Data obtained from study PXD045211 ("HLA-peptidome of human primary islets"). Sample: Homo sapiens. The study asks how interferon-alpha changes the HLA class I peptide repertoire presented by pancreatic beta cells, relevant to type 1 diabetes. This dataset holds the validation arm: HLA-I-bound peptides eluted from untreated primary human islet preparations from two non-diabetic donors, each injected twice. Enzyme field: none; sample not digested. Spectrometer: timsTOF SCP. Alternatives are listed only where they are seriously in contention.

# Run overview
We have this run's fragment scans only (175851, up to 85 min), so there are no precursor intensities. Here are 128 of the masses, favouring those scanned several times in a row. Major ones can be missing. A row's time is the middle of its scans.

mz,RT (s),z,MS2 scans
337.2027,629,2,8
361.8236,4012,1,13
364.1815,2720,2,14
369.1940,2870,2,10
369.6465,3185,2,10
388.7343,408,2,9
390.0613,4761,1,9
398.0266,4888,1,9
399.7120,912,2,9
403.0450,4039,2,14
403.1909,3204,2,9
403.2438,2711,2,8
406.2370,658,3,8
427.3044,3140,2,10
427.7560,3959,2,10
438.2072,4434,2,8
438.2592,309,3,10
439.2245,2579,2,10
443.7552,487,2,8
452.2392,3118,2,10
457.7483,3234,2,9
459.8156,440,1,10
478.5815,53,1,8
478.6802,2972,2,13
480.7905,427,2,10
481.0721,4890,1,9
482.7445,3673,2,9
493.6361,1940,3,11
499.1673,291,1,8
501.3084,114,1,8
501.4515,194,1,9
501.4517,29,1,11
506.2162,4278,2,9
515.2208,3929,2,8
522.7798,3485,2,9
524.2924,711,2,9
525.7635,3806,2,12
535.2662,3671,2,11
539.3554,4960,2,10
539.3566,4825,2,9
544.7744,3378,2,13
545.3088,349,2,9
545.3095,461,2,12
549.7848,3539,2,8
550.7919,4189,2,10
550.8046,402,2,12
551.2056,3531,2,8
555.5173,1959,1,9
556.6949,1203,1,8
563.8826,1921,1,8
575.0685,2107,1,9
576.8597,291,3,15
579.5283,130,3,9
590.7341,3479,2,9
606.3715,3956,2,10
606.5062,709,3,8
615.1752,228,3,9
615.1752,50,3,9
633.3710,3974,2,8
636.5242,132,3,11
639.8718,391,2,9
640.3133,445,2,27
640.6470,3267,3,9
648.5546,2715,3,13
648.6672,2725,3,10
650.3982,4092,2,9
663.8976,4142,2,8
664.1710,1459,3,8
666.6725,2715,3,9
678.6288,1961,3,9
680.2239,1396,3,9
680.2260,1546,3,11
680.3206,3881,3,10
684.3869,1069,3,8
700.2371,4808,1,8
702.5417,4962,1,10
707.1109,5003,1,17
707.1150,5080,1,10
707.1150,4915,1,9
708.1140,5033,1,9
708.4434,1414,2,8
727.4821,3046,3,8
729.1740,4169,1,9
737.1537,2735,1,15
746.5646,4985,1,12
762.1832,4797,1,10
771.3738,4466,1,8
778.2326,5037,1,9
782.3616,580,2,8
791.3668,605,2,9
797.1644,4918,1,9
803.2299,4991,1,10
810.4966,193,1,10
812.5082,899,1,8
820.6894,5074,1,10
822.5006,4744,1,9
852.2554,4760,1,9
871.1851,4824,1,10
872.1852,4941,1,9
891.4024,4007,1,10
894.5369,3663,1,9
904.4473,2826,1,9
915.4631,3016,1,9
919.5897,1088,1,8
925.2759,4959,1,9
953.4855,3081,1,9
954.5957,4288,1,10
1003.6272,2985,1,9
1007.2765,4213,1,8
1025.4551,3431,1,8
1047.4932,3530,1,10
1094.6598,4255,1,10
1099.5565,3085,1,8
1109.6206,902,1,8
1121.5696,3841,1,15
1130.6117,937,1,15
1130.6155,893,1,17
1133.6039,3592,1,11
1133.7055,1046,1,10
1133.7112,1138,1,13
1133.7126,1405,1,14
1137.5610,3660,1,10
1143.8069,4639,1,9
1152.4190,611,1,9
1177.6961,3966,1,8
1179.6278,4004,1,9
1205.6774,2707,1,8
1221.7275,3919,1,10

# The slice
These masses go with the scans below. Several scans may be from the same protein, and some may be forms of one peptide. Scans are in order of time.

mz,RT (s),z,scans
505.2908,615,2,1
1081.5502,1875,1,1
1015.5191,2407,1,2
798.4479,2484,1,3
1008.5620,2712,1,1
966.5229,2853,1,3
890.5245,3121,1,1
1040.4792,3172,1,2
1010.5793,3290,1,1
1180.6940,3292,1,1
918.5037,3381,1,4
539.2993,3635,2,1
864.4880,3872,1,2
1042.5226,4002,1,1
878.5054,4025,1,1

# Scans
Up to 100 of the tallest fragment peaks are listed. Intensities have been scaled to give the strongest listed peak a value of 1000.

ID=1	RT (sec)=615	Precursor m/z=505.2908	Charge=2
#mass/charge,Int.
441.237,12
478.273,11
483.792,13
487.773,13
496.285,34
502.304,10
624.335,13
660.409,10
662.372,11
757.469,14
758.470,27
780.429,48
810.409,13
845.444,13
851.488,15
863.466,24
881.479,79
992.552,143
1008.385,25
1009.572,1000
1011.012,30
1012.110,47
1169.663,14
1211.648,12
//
Peak identities: 1009.572: parent+; 881.479: y8+; 780.429: y7+; 496.285: y4+; 863.466: b8+; 845.444: b8-H2O+; 624.335: y5+; 441.237: y8++; 478.273: y4-H2O+
Sequence: KTGVQFTTK 0.90
From: Signal transducer and activator of transcription 3 (STAT3, P40763)

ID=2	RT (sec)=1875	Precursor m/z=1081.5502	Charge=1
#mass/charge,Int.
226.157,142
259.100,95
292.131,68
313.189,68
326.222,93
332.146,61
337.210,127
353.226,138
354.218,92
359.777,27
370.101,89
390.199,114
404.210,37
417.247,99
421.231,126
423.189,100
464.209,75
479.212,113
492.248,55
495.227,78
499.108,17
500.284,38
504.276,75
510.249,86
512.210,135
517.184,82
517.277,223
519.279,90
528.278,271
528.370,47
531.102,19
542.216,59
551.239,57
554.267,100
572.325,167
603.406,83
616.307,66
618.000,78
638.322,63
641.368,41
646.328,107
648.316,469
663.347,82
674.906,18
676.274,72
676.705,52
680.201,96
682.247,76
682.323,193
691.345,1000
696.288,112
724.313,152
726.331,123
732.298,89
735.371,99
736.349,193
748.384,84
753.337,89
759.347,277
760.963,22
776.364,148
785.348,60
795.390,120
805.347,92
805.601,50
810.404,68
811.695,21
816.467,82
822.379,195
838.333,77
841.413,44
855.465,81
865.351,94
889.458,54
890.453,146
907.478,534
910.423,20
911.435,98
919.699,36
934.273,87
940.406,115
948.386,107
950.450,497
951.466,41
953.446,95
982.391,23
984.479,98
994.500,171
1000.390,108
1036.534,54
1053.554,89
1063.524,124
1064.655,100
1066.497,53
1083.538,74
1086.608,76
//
Peak identities: 691.345: b6+; 907.478: y7+; 950.450: b8+; 648.316: int(PKQYM); 528.278: b5+; 517.277: int(PKQY); 822.379: b7+; 682.323: y5+; 994.500: y8+; 890.453: y7-NH3+; 1063.524: parent-H2O+; 554.267: y4+; 805.347: b7-NH3+; 354.218: int(PKQ); 663.347: a6+; 313.189: int(SPK); 810.404: y6+; 951.466: b8+ isotope; 500.284: a5+
Sequence: SSPKQYMQL 0.99
From: Surfeit locus protein 4 (SURF4, O15260)

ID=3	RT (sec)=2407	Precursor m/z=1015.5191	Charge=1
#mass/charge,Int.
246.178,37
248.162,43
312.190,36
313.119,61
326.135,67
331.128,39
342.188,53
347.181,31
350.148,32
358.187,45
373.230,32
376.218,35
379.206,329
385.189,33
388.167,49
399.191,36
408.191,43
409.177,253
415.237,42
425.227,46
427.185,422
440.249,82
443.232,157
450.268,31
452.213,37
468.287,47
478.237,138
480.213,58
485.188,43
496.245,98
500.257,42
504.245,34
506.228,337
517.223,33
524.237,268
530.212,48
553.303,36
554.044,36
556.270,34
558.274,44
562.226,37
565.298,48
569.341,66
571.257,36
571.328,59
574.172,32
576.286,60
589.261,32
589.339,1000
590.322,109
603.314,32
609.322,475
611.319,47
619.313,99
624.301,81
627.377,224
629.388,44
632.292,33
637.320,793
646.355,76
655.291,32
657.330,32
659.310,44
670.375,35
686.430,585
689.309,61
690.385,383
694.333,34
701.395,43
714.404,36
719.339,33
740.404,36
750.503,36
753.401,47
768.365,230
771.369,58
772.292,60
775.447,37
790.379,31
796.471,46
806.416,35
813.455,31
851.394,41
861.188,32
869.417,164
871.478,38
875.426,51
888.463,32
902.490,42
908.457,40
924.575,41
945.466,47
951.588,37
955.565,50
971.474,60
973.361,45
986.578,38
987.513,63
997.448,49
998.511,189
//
Peak identities: 589.339: y5+; 637.320: b6+; 609.322: a6+; 427.185: b4+; 690.385: y6+; 506.228: b5-H2O+; 379.206: y3+; 524.237: b5+; 409.177: b4-H2O+; 768.365: b7+; 998.511: parent-NH3+; 869.417: b8+; 443.232: int(TPIM); 619.313: b6-H2O+; 496.245: a5+; 326.135: b3+; 571.328: y5-H2O+; 342.188: int(PIM); 248.162: y2+; 851.394: b8-H2O+; 312.190: int(TPI); 399.191: a4+
Sequence: (pyro)-QVDTPIMTK 0.99
From: Ewing's tumor-associated antigen 1 (ETAA1, Q9NY74)

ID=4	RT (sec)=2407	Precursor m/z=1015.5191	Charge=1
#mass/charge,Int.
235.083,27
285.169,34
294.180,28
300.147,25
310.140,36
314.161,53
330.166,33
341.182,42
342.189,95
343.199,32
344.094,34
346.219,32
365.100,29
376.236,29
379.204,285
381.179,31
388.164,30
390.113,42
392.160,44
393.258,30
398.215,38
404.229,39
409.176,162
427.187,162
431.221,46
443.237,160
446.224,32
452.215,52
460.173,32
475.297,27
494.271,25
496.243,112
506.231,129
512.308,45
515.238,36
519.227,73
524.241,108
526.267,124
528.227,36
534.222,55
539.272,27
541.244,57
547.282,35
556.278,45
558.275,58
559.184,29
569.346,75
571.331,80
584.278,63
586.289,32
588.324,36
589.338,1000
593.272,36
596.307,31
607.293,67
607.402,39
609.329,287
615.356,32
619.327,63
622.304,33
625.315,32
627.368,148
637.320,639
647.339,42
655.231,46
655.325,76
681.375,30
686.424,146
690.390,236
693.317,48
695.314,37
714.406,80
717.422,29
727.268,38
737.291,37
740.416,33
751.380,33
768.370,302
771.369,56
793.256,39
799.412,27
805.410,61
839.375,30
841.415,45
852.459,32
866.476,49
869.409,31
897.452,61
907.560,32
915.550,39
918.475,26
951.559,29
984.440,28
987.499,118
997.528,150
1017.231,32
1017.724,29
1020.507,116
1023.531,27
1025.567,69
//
Same precursor as scan 3 and at about the same time. The peaks in common include scan 3's b4+, b5+, b6+, b7+, b8+, y3+, y5+ and y6+.
Peak identities: 589.338: y5+; 637.320: b6+; 768.370: b7+; 609.329: a6+; 379.204: y3+; 690.390: y6+; 409.176: b4-H2O+; 427.187: b4+; 443.237: int(TPIM); 997.528: parent-H2O+; 506.231: b5-H2O+; 496.243: a5+; 524.241: b5+; 342.189: int(PIM); 571.331: y5-H2O+; 619.327: b6-H2O+; 805.410: y7+; 841.415: a8+; 869.409: b8+
Sequence: (pyro)-QVDTPIMTK 0.99
From: Ewing's tumor-associated antigen 1 (ETAA1, Q9NY74)

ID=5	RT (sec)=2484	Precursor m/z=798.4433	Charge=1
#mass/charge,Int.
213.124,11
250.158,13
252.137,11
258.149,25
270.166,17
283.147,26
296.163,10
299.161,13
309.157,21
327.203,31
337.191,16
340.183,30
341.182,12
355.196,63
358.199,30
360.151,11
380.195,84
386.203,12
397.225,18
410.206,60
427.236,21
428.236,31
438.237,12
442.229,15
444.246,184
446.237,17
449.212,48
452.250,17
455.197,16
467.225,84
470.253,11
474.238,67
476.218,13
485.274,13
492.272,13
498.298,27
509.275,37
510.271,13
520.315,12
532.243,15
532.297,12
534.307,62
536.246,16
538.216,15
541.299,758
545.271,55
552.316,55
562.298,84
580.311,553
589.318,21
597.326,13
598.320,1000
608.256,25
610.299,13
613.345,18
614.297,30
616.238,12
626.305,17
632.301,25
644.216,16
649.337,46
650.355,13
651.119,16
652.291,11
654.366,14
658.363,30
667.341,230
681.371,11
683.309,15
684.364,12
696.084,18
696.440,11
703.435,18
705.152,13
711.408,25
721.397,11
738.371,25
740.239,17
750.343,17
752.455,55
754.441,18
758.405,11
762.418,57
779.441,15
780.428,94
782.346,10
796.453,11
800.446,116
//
Peak identities: 598.320: y7+; 541.299: y6+; 580.311: b7+; 667.341: b8+; 444.246: y5+; 780.428: parent-H2O+; 562.298: b7-H2O+; 355.196: b4+; 410.206: int(PPGAS); 552.316: a7+; 649.337: b8-H2O+; 509.275: b6+; 327.203: a4+; 258.149: b3+; 711.408: y8+; 309.157: int(GPPG); 452.250: b5+; 337.191: b4-H2O+; 510.271: b6+ isotope; 252.137: int(GPP)
Sequence: SLGPPGASL 0.95; else EKPPAGSI 0.05
More than one peptide fits the precursor and some of the fragments.
From: Semaphorin-6A (SEMA6A, Q9H2E6)

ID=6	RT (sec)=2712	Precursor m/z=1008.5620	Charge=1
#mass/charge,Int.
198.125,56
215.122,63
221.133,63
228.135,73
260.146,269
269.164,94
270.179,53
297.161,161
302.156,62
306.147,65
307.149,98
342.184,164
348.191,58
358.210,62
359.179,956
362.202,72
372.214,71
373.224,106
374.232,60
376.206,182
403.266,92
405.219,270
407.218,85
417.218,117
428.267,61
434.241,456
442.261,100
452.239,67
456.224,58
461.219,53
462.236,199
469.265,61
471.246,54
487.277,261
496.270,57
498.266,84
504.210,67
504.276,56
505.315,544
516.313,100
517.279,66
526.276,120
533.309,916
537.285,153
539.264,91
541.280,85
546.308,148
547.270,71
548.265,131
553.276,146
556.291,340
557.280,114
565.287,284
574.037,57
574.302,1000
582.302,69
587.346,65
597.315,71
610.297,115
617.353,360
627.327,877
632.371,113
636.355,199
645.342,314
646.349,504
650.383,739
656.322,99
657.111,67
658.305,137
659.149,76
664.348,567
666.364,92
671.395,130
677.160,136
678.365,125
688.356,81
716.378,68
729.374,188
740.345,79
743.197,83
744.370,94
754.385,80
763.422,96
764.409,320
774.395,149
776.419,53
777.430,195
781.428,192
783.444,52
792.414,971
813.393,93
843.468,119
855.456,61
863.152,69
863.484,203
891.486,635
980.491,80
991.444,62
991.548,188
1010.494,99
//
Peak identities: 574.302: b5+; 792.414: b7+; 359.179: b3+; 627.327: b6-H2O+; 650.383: y6+; 891.486: b8+; 434.241: int(KSAF); 617.353: a6+; 556.291: b5-H2O+; 764.409: y7-NH3+; 645.342: b6+; 405.219: int(SAFV); 260.146: int(MK); 487.277: b4+; 863.484: a8+; 781.428: y7+; 991.548: parent-NH3+; 774.395: b7-H2O+; 546.308: a5+; 557.280: b5-NH3+; 632.371: y6-H2O+; 373.224: int(LMK); 763.422: y7-H2O+; 228.135: b2+; 306.147: int(SAF); 469.265: b4-H2O+; 504.276: y5-H2O+
Sequence: NLMKSAFVV 0.99
From: Signal transducer and activator of transcription 3 (STAT3, P40763)

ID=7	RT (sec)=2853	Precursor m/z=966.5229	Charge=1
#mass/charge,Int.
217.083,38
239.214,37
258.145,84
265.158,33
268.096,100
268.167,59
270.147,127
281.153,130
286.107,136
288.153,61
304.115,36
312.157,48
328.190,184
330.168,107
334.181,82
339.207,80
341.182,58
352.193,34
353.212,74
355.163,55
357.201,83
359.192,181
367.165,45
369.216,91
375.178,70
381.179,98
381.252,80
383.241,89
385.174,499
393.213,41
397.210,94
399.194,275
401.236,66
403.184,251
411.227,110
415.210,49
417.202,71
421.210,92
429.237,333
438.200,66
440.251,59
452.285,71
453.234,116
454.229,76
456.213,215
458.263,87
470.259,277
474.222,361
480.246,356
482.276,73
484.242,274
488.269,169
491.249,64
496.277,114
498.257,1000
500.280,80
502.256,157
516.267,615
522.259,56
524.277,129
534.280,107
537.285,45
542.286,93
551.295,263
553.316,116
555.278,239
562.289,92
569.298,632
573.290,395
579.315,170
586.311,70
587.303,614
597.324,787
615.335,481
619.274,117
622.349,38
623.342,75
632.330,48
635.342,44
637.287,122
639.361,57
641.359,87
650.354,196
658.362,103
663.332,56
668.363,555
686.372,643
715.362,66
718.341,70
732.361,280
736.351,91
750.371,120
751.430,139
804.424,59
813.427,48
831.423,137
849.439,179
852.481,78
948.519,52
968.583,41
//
Peak identities: 498.257: b5-H2O+; 597.324: b6-H2O+; 686.372: b7+; 516.267: b5+; 668.363: b7-H2O+; 615.335: b6+; 429.237: b4+; 403.184: int(DTSV); 328.190: b3+; 359.192: int(TSVA); 849.439: b8+; 488.269: a5+; 831.423: b8-H2O+; 286.107: int(DTS-H2O); 281.153: y2+; 270.147: int(TSV-H2O); 411.227: b4-H2O+; 330.168: int(LDT); 421.210: int(SVAY); 736.351: y7-H2O+; 258.145: int(SVA); 334.181: y3-H2O+; 417.202: int(LDTS); 401.236: a4+; 288.153: int(TSV); 948.519: parent-H2O+; 312.157: int(LDT-H2O); 304.115: int(DTS); 352.193: y3+
Sequence: VLDTSVAYV 0.99
From: Kinesin-like protein KIF1A (KIF1A, Q12756)

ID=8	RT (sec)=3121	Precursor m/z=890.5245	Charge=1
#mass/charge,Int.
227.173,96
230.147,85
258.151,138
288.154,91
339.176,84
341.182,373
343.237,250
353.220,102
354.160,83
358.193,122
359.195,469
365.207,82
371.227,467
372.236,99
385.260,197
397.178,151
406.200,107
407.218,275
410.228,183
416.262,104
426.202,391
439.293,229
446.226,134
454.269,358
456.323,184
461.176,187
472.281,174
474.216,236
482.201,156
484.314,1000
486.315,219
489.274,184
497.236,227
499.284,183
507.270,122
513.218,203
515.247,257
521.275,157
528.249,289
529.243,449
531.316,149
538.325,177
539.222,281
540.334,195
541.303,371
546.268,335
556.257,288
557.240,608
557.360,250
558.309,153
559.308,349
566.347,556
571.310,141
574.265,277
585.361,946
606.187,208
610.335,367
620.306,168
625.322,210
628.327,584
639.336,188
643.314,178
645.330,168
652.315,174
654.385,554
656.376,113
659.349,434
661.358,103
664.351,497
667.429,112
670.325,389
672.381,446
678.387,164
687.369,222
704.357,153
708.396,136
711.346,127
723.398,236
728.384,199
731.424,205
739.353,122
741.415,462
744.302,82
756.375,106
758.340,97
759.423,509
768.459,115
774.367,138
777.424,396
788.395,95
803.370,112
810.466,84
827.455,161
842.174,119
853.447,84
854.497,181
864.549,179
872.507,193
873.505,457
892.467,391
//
Peak identities: 484.314: b5+; 585.361: b6+; 654.385: b7-H2O+; 759.423: b8+; 664.351: y7+; 359.195: int(SGIT); 371.227: b4+; 741.415: b8-H2O+; 873.505: parent-NH3+; 672.381: b7+; 777.424: y8+; 559.308: y6-H2O+; 407.218: y4+; 343.237: a4+; 557.360: a6+; 731.424: a8+; 872.507: parent-H2O+; 456.323: a5+; 353.220: b4-H2O+; 372.236: b4+ isotope; 227.173: b2+; 288.154: y3-H2O+
Sequence: ILSGITSSL 0.70; else LEKLTSLS 0.15; else LKELTSTV 0.10
More than one peptide fits the precursor and some of the fragments.
From: Aquaporin-1 (AQP1, P29972), if the peptide is right

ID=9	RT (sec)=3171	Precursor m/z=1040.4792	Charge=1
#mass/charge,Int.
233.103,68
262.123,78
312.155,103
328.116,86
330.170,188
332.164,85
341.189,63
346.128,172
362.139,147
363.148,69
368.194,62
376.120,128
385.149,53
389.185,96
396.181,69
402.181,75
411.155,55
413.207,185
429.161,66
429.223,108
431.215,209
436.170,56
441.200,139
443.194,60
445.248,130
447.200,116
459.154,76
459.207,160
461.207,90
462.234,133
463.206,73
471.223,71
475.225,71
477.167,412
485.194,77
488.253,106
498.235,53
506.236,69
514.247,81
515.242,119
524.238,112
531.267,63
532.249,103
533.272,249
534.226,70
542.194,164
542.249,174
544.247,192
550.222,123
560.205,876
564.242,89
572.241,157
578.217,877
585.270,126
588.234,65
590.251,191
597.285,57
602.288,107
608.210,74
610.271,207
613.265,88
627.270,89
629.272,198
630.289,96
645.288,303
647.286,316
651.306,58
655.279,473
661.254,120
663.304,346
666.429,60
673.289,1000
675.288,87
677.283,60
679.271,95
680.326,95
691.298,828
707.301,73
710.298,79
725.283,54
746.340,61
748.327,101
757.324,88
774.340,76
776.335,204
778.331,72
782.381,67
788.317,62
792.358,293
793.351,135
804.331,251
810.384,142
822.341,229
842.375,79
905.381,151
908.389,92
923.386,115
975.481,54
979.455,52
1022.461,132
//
Peak identities: 673.289: b6-H2O+; 578.217: b5+; 560.205: b5-H2O+; 691.298: b6+; 477.167: b4+; 663.304: a6+; 804.331: b7-H2O+; 822.341: b7+; 330.170: int(DTL); 346.128: int(EDT); 459.207: int(EDTL); 905.381: b8-H2O+; 362.139: b3+; 1022.461: parent-H2O+; 445.248: y4-H2O+; 376.120: int(MED); 550.222: a5+; 923.386: b8+; 312.155: int(DTL-H2O); 461.207: int(DTLM); 328.116: int(EDT-H2O); 332.164: y3-H2O+; 459.154: b4-H2O+; 363.148: b3+ isotope
Sequence: TMEDTLMTV 0.99
From: Arfaptin-2 (ARFIP2, P53365)

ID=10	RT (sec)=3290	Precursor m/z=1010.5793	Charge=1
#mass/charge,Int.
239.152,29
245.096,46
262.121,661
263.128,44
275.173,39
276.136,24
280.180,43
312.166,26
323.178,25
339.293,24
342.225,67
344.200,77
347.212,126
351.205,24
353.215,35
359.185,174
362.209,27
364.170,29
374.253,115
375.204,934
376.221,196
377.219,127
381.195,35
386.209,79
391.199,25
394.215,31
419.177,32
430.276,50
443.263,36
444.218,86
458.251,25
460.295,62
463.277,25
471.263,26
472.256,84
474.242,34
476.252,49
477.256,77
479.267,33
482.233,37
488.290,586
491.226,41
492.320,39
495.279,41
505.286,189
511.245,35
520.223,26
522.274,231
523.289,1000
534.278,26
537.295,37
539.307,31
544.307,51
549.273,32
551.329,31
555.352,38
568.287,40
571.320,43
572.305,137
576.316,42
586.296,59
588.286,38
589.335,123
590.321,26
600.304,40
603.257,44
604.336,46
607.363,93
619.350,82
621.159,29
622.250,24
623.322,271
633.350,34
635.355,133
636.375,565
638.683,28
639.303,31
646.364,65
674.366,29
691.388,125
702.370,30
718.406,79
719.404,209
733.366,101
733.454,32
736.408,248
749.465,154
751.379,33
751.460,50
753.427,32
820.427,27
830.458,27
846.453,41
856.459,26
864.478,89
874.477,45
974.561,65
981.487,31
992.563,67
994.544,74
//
Peak identities: 523.289: y4+; 375.204: b3+; 262.121: b2+; 488.290: b4+; 636.375: y5+; 736.408: b6+; 376.221: y3+; 505.286: y4-H2O+; 749.465: y6+; 635.355: b5+; 347.212: a3+; 607.363: a5+; 864.478: b7+; 619.350: y5-NH3+; 718.406: b6-H2O+; 344.200: int(IFT-H2O); 992.563: parent-H2O+; 460.295: a4+; 263.128: b2+ isotope; 846.453: b7-H2O+; 275.173: y2+; 362.209: int(IFT); 471.263: b4-NH3+
Sequence: FNIIFTQK 0.99
From: Kinesin-like protein KIF1A (KIF1A, Q12756)

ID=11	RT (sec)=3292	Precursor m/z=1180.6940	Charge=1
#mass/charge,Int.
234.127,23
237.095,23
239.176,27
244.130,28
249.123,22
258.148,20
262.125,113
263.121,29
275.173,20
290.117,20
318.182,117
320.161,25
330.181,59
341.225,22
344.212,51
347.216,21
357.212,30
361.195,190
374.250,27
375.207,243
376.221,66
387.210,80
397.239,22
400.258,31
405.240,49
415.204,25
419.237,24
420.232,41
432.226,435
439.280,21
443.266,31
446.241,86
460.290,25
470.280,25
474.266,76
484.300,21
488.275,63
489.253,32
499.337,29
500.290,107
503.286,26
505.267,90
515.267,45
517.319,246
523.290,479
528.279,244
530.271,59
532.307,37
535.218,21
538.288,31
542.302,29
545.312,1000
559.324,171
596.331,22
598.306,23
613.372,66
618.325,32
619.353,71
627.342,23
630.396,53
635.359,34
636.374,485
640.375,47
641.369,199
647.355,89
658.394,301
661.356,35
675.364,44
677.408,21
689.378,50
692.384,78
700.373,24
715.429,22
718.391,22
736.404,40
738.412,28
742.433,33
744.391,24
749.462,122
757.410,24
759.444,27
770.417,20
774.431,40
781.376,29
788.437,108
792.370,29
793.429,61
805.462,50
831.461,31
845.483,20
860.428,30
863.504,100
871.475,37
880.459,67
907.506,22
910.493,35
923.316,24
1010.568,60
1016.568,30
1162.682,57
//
Compared with scan 10, the neutral mass is about 170.11 Da heavier. Shared peaks include scan 10's y2+, y3+, y4+, y5+ and y6+. Shifted by that mass: that scan's b2+ to 432.226 (b4+ here), b3+ to 545.312 (b5+ here), b4+ to 658.394 (b6+ here), b5+ to 805.462 (b7+ here).
Peak identities: 545.312: b5+; 636.374: y5+; 523.290: y4+; 432.226: b4+; 658.394: b6+; 517.319: a5+; 528.279: b5-NH3+; 375.207: int(FNI); 641.369: b6-NH3+; 361.195: int(VFN); 749.462: y6+; 318.182: b3+; 788.437: b7-NH3+; 863.504: y7+; 474.266: int(VFNI); 619.353: y5-NH3+; 376.221: y3+; 1010.568: y8+; 630.396: a6+; 805.462: b7+; 1016.568: b9-H2O+; 374.250: int(IIF); 249.123: int(FT); 341.225: int(NII); 845.483: y7-H2O+; 275.173: y2+
Sequence: AVFNIIFTQK 0.99
From: Kinesin-like protein KIF1A (KIF1A, Q12756)

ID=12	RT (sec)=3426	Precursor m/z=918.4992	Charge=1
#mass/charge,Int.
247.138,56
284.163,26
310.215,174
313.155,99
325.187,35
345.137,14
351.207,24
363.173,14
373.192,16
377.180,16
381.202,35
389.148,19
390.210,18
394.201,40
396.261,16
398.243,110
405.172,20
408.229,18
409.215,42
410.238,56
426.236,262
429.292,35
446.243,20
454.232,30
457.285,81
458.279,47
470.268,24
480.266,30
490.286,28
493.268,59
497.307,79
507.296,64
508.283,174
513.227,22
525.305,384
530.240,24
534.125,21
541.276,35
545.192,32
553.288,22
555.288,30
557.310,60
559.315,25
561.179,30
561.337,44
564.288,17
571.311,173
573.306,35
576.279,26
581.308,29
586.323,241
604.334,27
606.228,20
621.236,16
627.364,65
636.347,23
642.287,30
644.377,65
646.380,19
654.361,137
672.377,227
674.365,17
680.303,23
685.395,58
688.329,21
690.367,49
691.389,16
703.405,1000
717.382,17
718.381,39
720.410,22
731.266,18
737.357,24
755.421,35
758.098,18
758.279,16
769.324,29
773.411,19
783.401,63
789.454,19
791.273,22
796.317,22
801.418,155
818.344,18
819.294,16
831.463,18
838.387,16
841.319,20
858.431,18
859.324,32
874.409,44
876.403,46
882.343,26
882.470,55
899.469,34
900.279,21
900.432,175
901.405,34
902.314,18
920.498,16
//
Peak identities: 703.405: y6+; 525.305: b5+; 426.236: b4+; 586.323: int(PIVFE); 672.377: b6+; 310.215: int(PIV); 508.283: b5-NH3+; 801.418: b7+; 654.361: b6-H2O+; 398.243: a4+; 313.155: b3+; 457.285: int(PIVF); 497.307: a5+; 644.377: a6+; 507.296: b5-H2O+; 783.401: b7-H2O+; 493.268: y4+; 685.395: y6-H2O+; 409.215: b4-NH3+; 394.201: y3+; 831.463: y7+; 408.229: b4-H2O+
Sequence: SQPIVFEV 0.99
From: Kinesin-like protein KIF1A (KIF1A, Q12756)

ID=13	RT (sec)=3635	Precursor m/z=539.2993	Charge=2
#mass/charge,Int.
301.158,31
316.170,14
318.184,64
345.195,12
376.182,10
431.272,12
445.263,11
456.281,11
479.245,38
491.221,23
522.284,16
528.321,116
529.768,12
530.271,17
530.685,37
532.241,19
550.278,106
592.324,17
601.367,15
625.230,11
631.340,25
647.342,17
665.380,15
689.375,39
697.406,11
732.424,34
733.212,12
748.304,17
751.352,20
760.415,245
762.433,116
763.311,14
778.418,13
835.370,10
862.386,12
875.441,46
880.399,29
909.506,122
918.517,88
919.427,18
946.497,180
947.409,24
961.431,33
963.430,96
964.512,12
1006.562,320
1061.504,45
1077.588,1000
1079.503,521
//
Peak identities: 1077.588: parent+; 1006.562: y8+; 760.415: b7+; 946.497: b8+; 909.506: y7+; 762.433: y6+; 528.321: y4+; 550.278: b5+; 918.517: a8+; 318.184: y2+; 689.375: int(PFPHPL); 479.245: int(PFPH); 732.424: a7+; 631.340: int(PHPLW); 647.342: b6+; 522.284: a5+; 665.380: y5+; 316.170: b3+; 431.272: y3+; 445.263: int(PHPL)
Sequence: APFPHPLWL 0.99
From: PWWP domain-containing protein 2B (PWWP2B, Q6NUJ5)

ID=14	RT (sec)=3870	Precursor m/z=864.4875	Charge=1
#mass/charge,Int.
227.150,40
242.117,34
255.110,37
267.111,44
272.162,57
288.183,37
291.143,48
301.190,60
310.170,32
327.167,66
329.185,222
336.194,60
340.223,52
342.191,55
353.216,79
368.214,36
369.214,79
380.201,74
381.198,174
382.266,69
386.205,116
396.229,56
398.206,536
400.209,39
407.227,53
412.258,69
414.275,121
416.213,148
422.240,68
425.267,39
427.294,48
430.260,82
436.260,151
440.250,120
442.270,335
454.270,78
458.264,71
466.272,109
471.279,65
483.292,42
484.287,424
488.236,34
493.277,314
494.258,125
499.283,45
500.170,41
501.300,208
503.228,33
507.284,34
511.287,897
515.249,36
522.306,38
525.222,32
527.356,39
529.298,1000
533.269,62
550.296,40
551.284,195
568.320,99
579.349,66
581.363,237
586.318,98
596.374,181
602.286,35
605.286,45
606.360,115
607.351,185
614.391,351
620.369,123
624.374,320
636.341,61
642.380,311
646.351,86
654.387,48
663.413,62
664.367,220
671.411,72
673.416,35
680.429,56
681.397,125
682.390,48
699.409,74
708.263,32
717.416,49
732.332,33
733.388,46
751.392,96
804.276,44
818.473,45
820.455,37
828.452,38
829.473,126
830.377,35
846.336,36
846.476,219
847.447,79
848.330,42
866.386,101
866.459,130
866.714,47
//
Peak identities: 529.298: b6+; 511.287: b6-H2O+; 614.391: a7+; 624.374: b7-H2O+; 642.380: b7+; 329.185: int(IGSA); 664.367: y7+; 846.476: parent-H2O+; 501.300: a6+; 551.284: y6+; 494.258: y5+; 681.397: b8-H2O+; 440.250: b5-H2O+; 751.392: y8+; 646.351: y7-H2O+; 430.260: a5+; 353.216: b4-H2O+; 847.447: parent-NH3+; 699.409: b8+; 671.411: a8+; 458.264: b5+; 533.269: y6-H2O+; 336.194: y3+; 272.162: int(SAL); 407.227: y4+; 682.390: b8-H2O+ isotope; 733.388: y8-H2O+
Sequence: ISIGSALGF 0.99
From: Aquaporin-1 (AQP1, P29972)

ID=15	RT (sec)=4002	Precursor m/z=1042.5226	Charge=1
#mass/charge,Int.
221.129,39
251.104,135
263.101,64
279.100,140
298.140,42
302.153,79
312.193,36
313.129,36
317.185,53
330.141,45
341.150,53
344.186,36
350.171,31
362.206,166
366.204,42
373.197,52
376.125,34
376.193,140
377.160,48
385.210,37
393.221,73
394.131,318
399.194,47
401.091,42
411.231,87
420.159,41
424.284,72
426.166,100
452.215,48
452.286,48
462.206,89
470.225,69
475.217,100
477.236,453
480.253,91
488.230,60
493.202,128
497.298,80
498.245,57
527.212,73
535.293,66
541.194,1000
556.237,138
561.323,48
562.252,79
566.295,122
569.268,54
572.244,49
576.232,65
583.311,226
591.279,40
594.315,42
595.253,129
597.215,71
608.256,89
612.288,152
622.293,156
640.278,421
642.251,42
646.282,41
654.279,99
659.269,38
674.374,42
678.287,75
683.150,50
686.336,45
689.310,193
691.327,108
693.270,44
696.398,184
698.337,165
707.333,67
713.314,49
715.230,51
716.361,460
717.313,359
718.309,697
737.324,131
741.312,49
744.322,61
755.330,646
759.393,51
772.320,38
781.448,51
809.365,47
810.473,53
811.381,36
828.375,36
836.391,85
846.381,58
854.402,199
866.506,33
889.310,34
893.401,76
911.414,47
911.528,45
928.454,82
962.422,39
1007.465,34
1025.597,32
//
Peak identities: 541.194: int(FDYD); 755.330: b6+; 477.236: b4+; 640.278: b5+; 394.131: int(DYD); 854.402: b7+; 362.206: b3+; 622.293: b5-H2O+; 376.193: int(LFD); 737.324: b6-H2O+; 566.295: y5+; 426.166: int(FDY); 836.391: b7-H2O+; 893.401: b8-H2O+; 911.414: b8+; 385.210: y4-H2O+; 828.375: y7+
Sequence: TLFDYDVGL 0.99
From: E3 ubiquitin-protein ligase UHRF2 (UHRF2, Q96PU4)

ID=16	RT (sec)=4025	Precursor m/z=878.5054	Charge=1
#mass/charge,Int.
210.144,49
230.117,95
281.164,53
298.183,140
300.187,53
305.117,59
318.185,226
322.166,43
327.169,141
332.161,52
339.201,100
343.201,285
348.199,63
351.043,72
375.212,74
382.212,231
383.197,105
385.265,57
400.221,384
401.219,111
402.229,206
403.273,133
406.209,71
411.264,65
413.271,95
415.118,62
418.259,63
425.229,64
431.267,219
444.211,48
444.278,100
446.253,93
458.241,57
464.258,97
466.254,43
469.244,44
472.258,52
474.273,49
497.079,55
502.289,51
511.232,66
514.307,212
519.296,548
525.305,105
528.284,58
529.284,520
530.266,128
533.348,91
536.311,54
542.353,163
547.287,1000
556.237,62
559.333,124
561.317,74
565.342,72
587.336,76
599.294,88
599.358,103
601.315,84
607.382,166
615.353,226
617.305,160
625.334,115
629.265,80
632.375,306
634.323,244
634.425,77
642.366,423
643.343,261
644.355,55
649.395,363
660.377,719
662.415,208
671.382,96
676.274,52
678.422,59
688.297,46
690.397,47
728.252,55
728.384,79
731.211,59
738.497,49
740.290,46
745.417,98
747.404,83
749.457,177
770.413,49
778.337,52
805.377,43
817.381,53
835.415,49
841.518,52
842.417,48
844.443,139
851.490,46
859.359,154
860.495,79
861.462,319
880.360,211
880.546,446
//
Peak identities: 547.287: b5+; 660.377: b6+; 519.296: a5+; 529.284: b5-H2O+; 642.366: b6-H2O+; 400.221: b4+; 649.395: y6+; 861.462: parent-NH3+; 632.375: a6+; 343.201: b3+; 643.343: b6-NH3+; 382.212: b4-H2O+; 318.185: int(IGF); 431.267: int(IGFI); 530.266: b5-NH3+; 401.219: b4+ isotope; 383.197: b4-NH3+; 230.117: b2+; 747.404: b7+; 860.495: parent-H2O+; 348.199: int(FIS); 644.355: b6-NH3+ isotope; 536.311: y5+
Sequence: TQIGFISI 0.95
From: Purine nucleoside phosphorylase LACC1 (LACC1, Q8IV20)

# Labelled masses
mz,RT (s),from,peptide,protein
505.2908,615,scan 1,KTGVQFTTK,STAT3
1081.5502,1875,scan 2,SSPKQYMQL,SURF4
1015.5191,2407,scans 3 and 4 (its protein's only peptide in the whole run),(pyro)-QVDTPIMTK,ETAA1 (rests on one peptide)
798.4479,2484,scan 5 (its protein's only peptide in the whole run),SLGPPGASL,SEMA6A (rests on one peptide)
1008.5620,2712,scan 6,NLMKSAFVV,STAT3
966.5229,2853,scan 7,VLDTSVAYV,KIF1A
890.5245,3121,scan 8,ILSGITSSL (uncertain),"AQP1, if the peptide is right"
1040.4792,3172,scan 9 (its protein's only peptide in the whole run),TMEDTLMTV,ARFIP2 (rests on one peptide)
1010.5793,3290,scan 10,FNIIFTQK,KIF1A
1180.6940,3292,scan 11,AVFNIIFTQK,KIF1A
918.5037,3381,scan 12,SQPIVFEV,KIF1A
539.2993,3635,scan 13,APFPHPLWL,PWWP2B
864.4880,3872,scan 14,ISIGSALGF,AQP1
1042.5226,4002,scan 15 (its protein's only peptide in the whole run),TLFDYDVGL,UHRF2 (rests on one peptide)
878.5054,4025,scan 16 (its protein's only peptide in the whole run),TQIGFISI,LACC1 (rests on one peptide)

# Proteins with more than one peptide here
- Scans 1 and 6: 2 peptides of Signal transducer and activator of transcription 3 (STAT3, P40763). These scans cover residues 315-323 and 340-348 of its 770 residues.
- Scans 7, 10, 11 and 12: 4 peptides of Kinesin-like protein KIF1A (KIF1A, Q12756). These scans cover residues 219-228, 1069-1076 and 1347-1355 of its 1690 residues.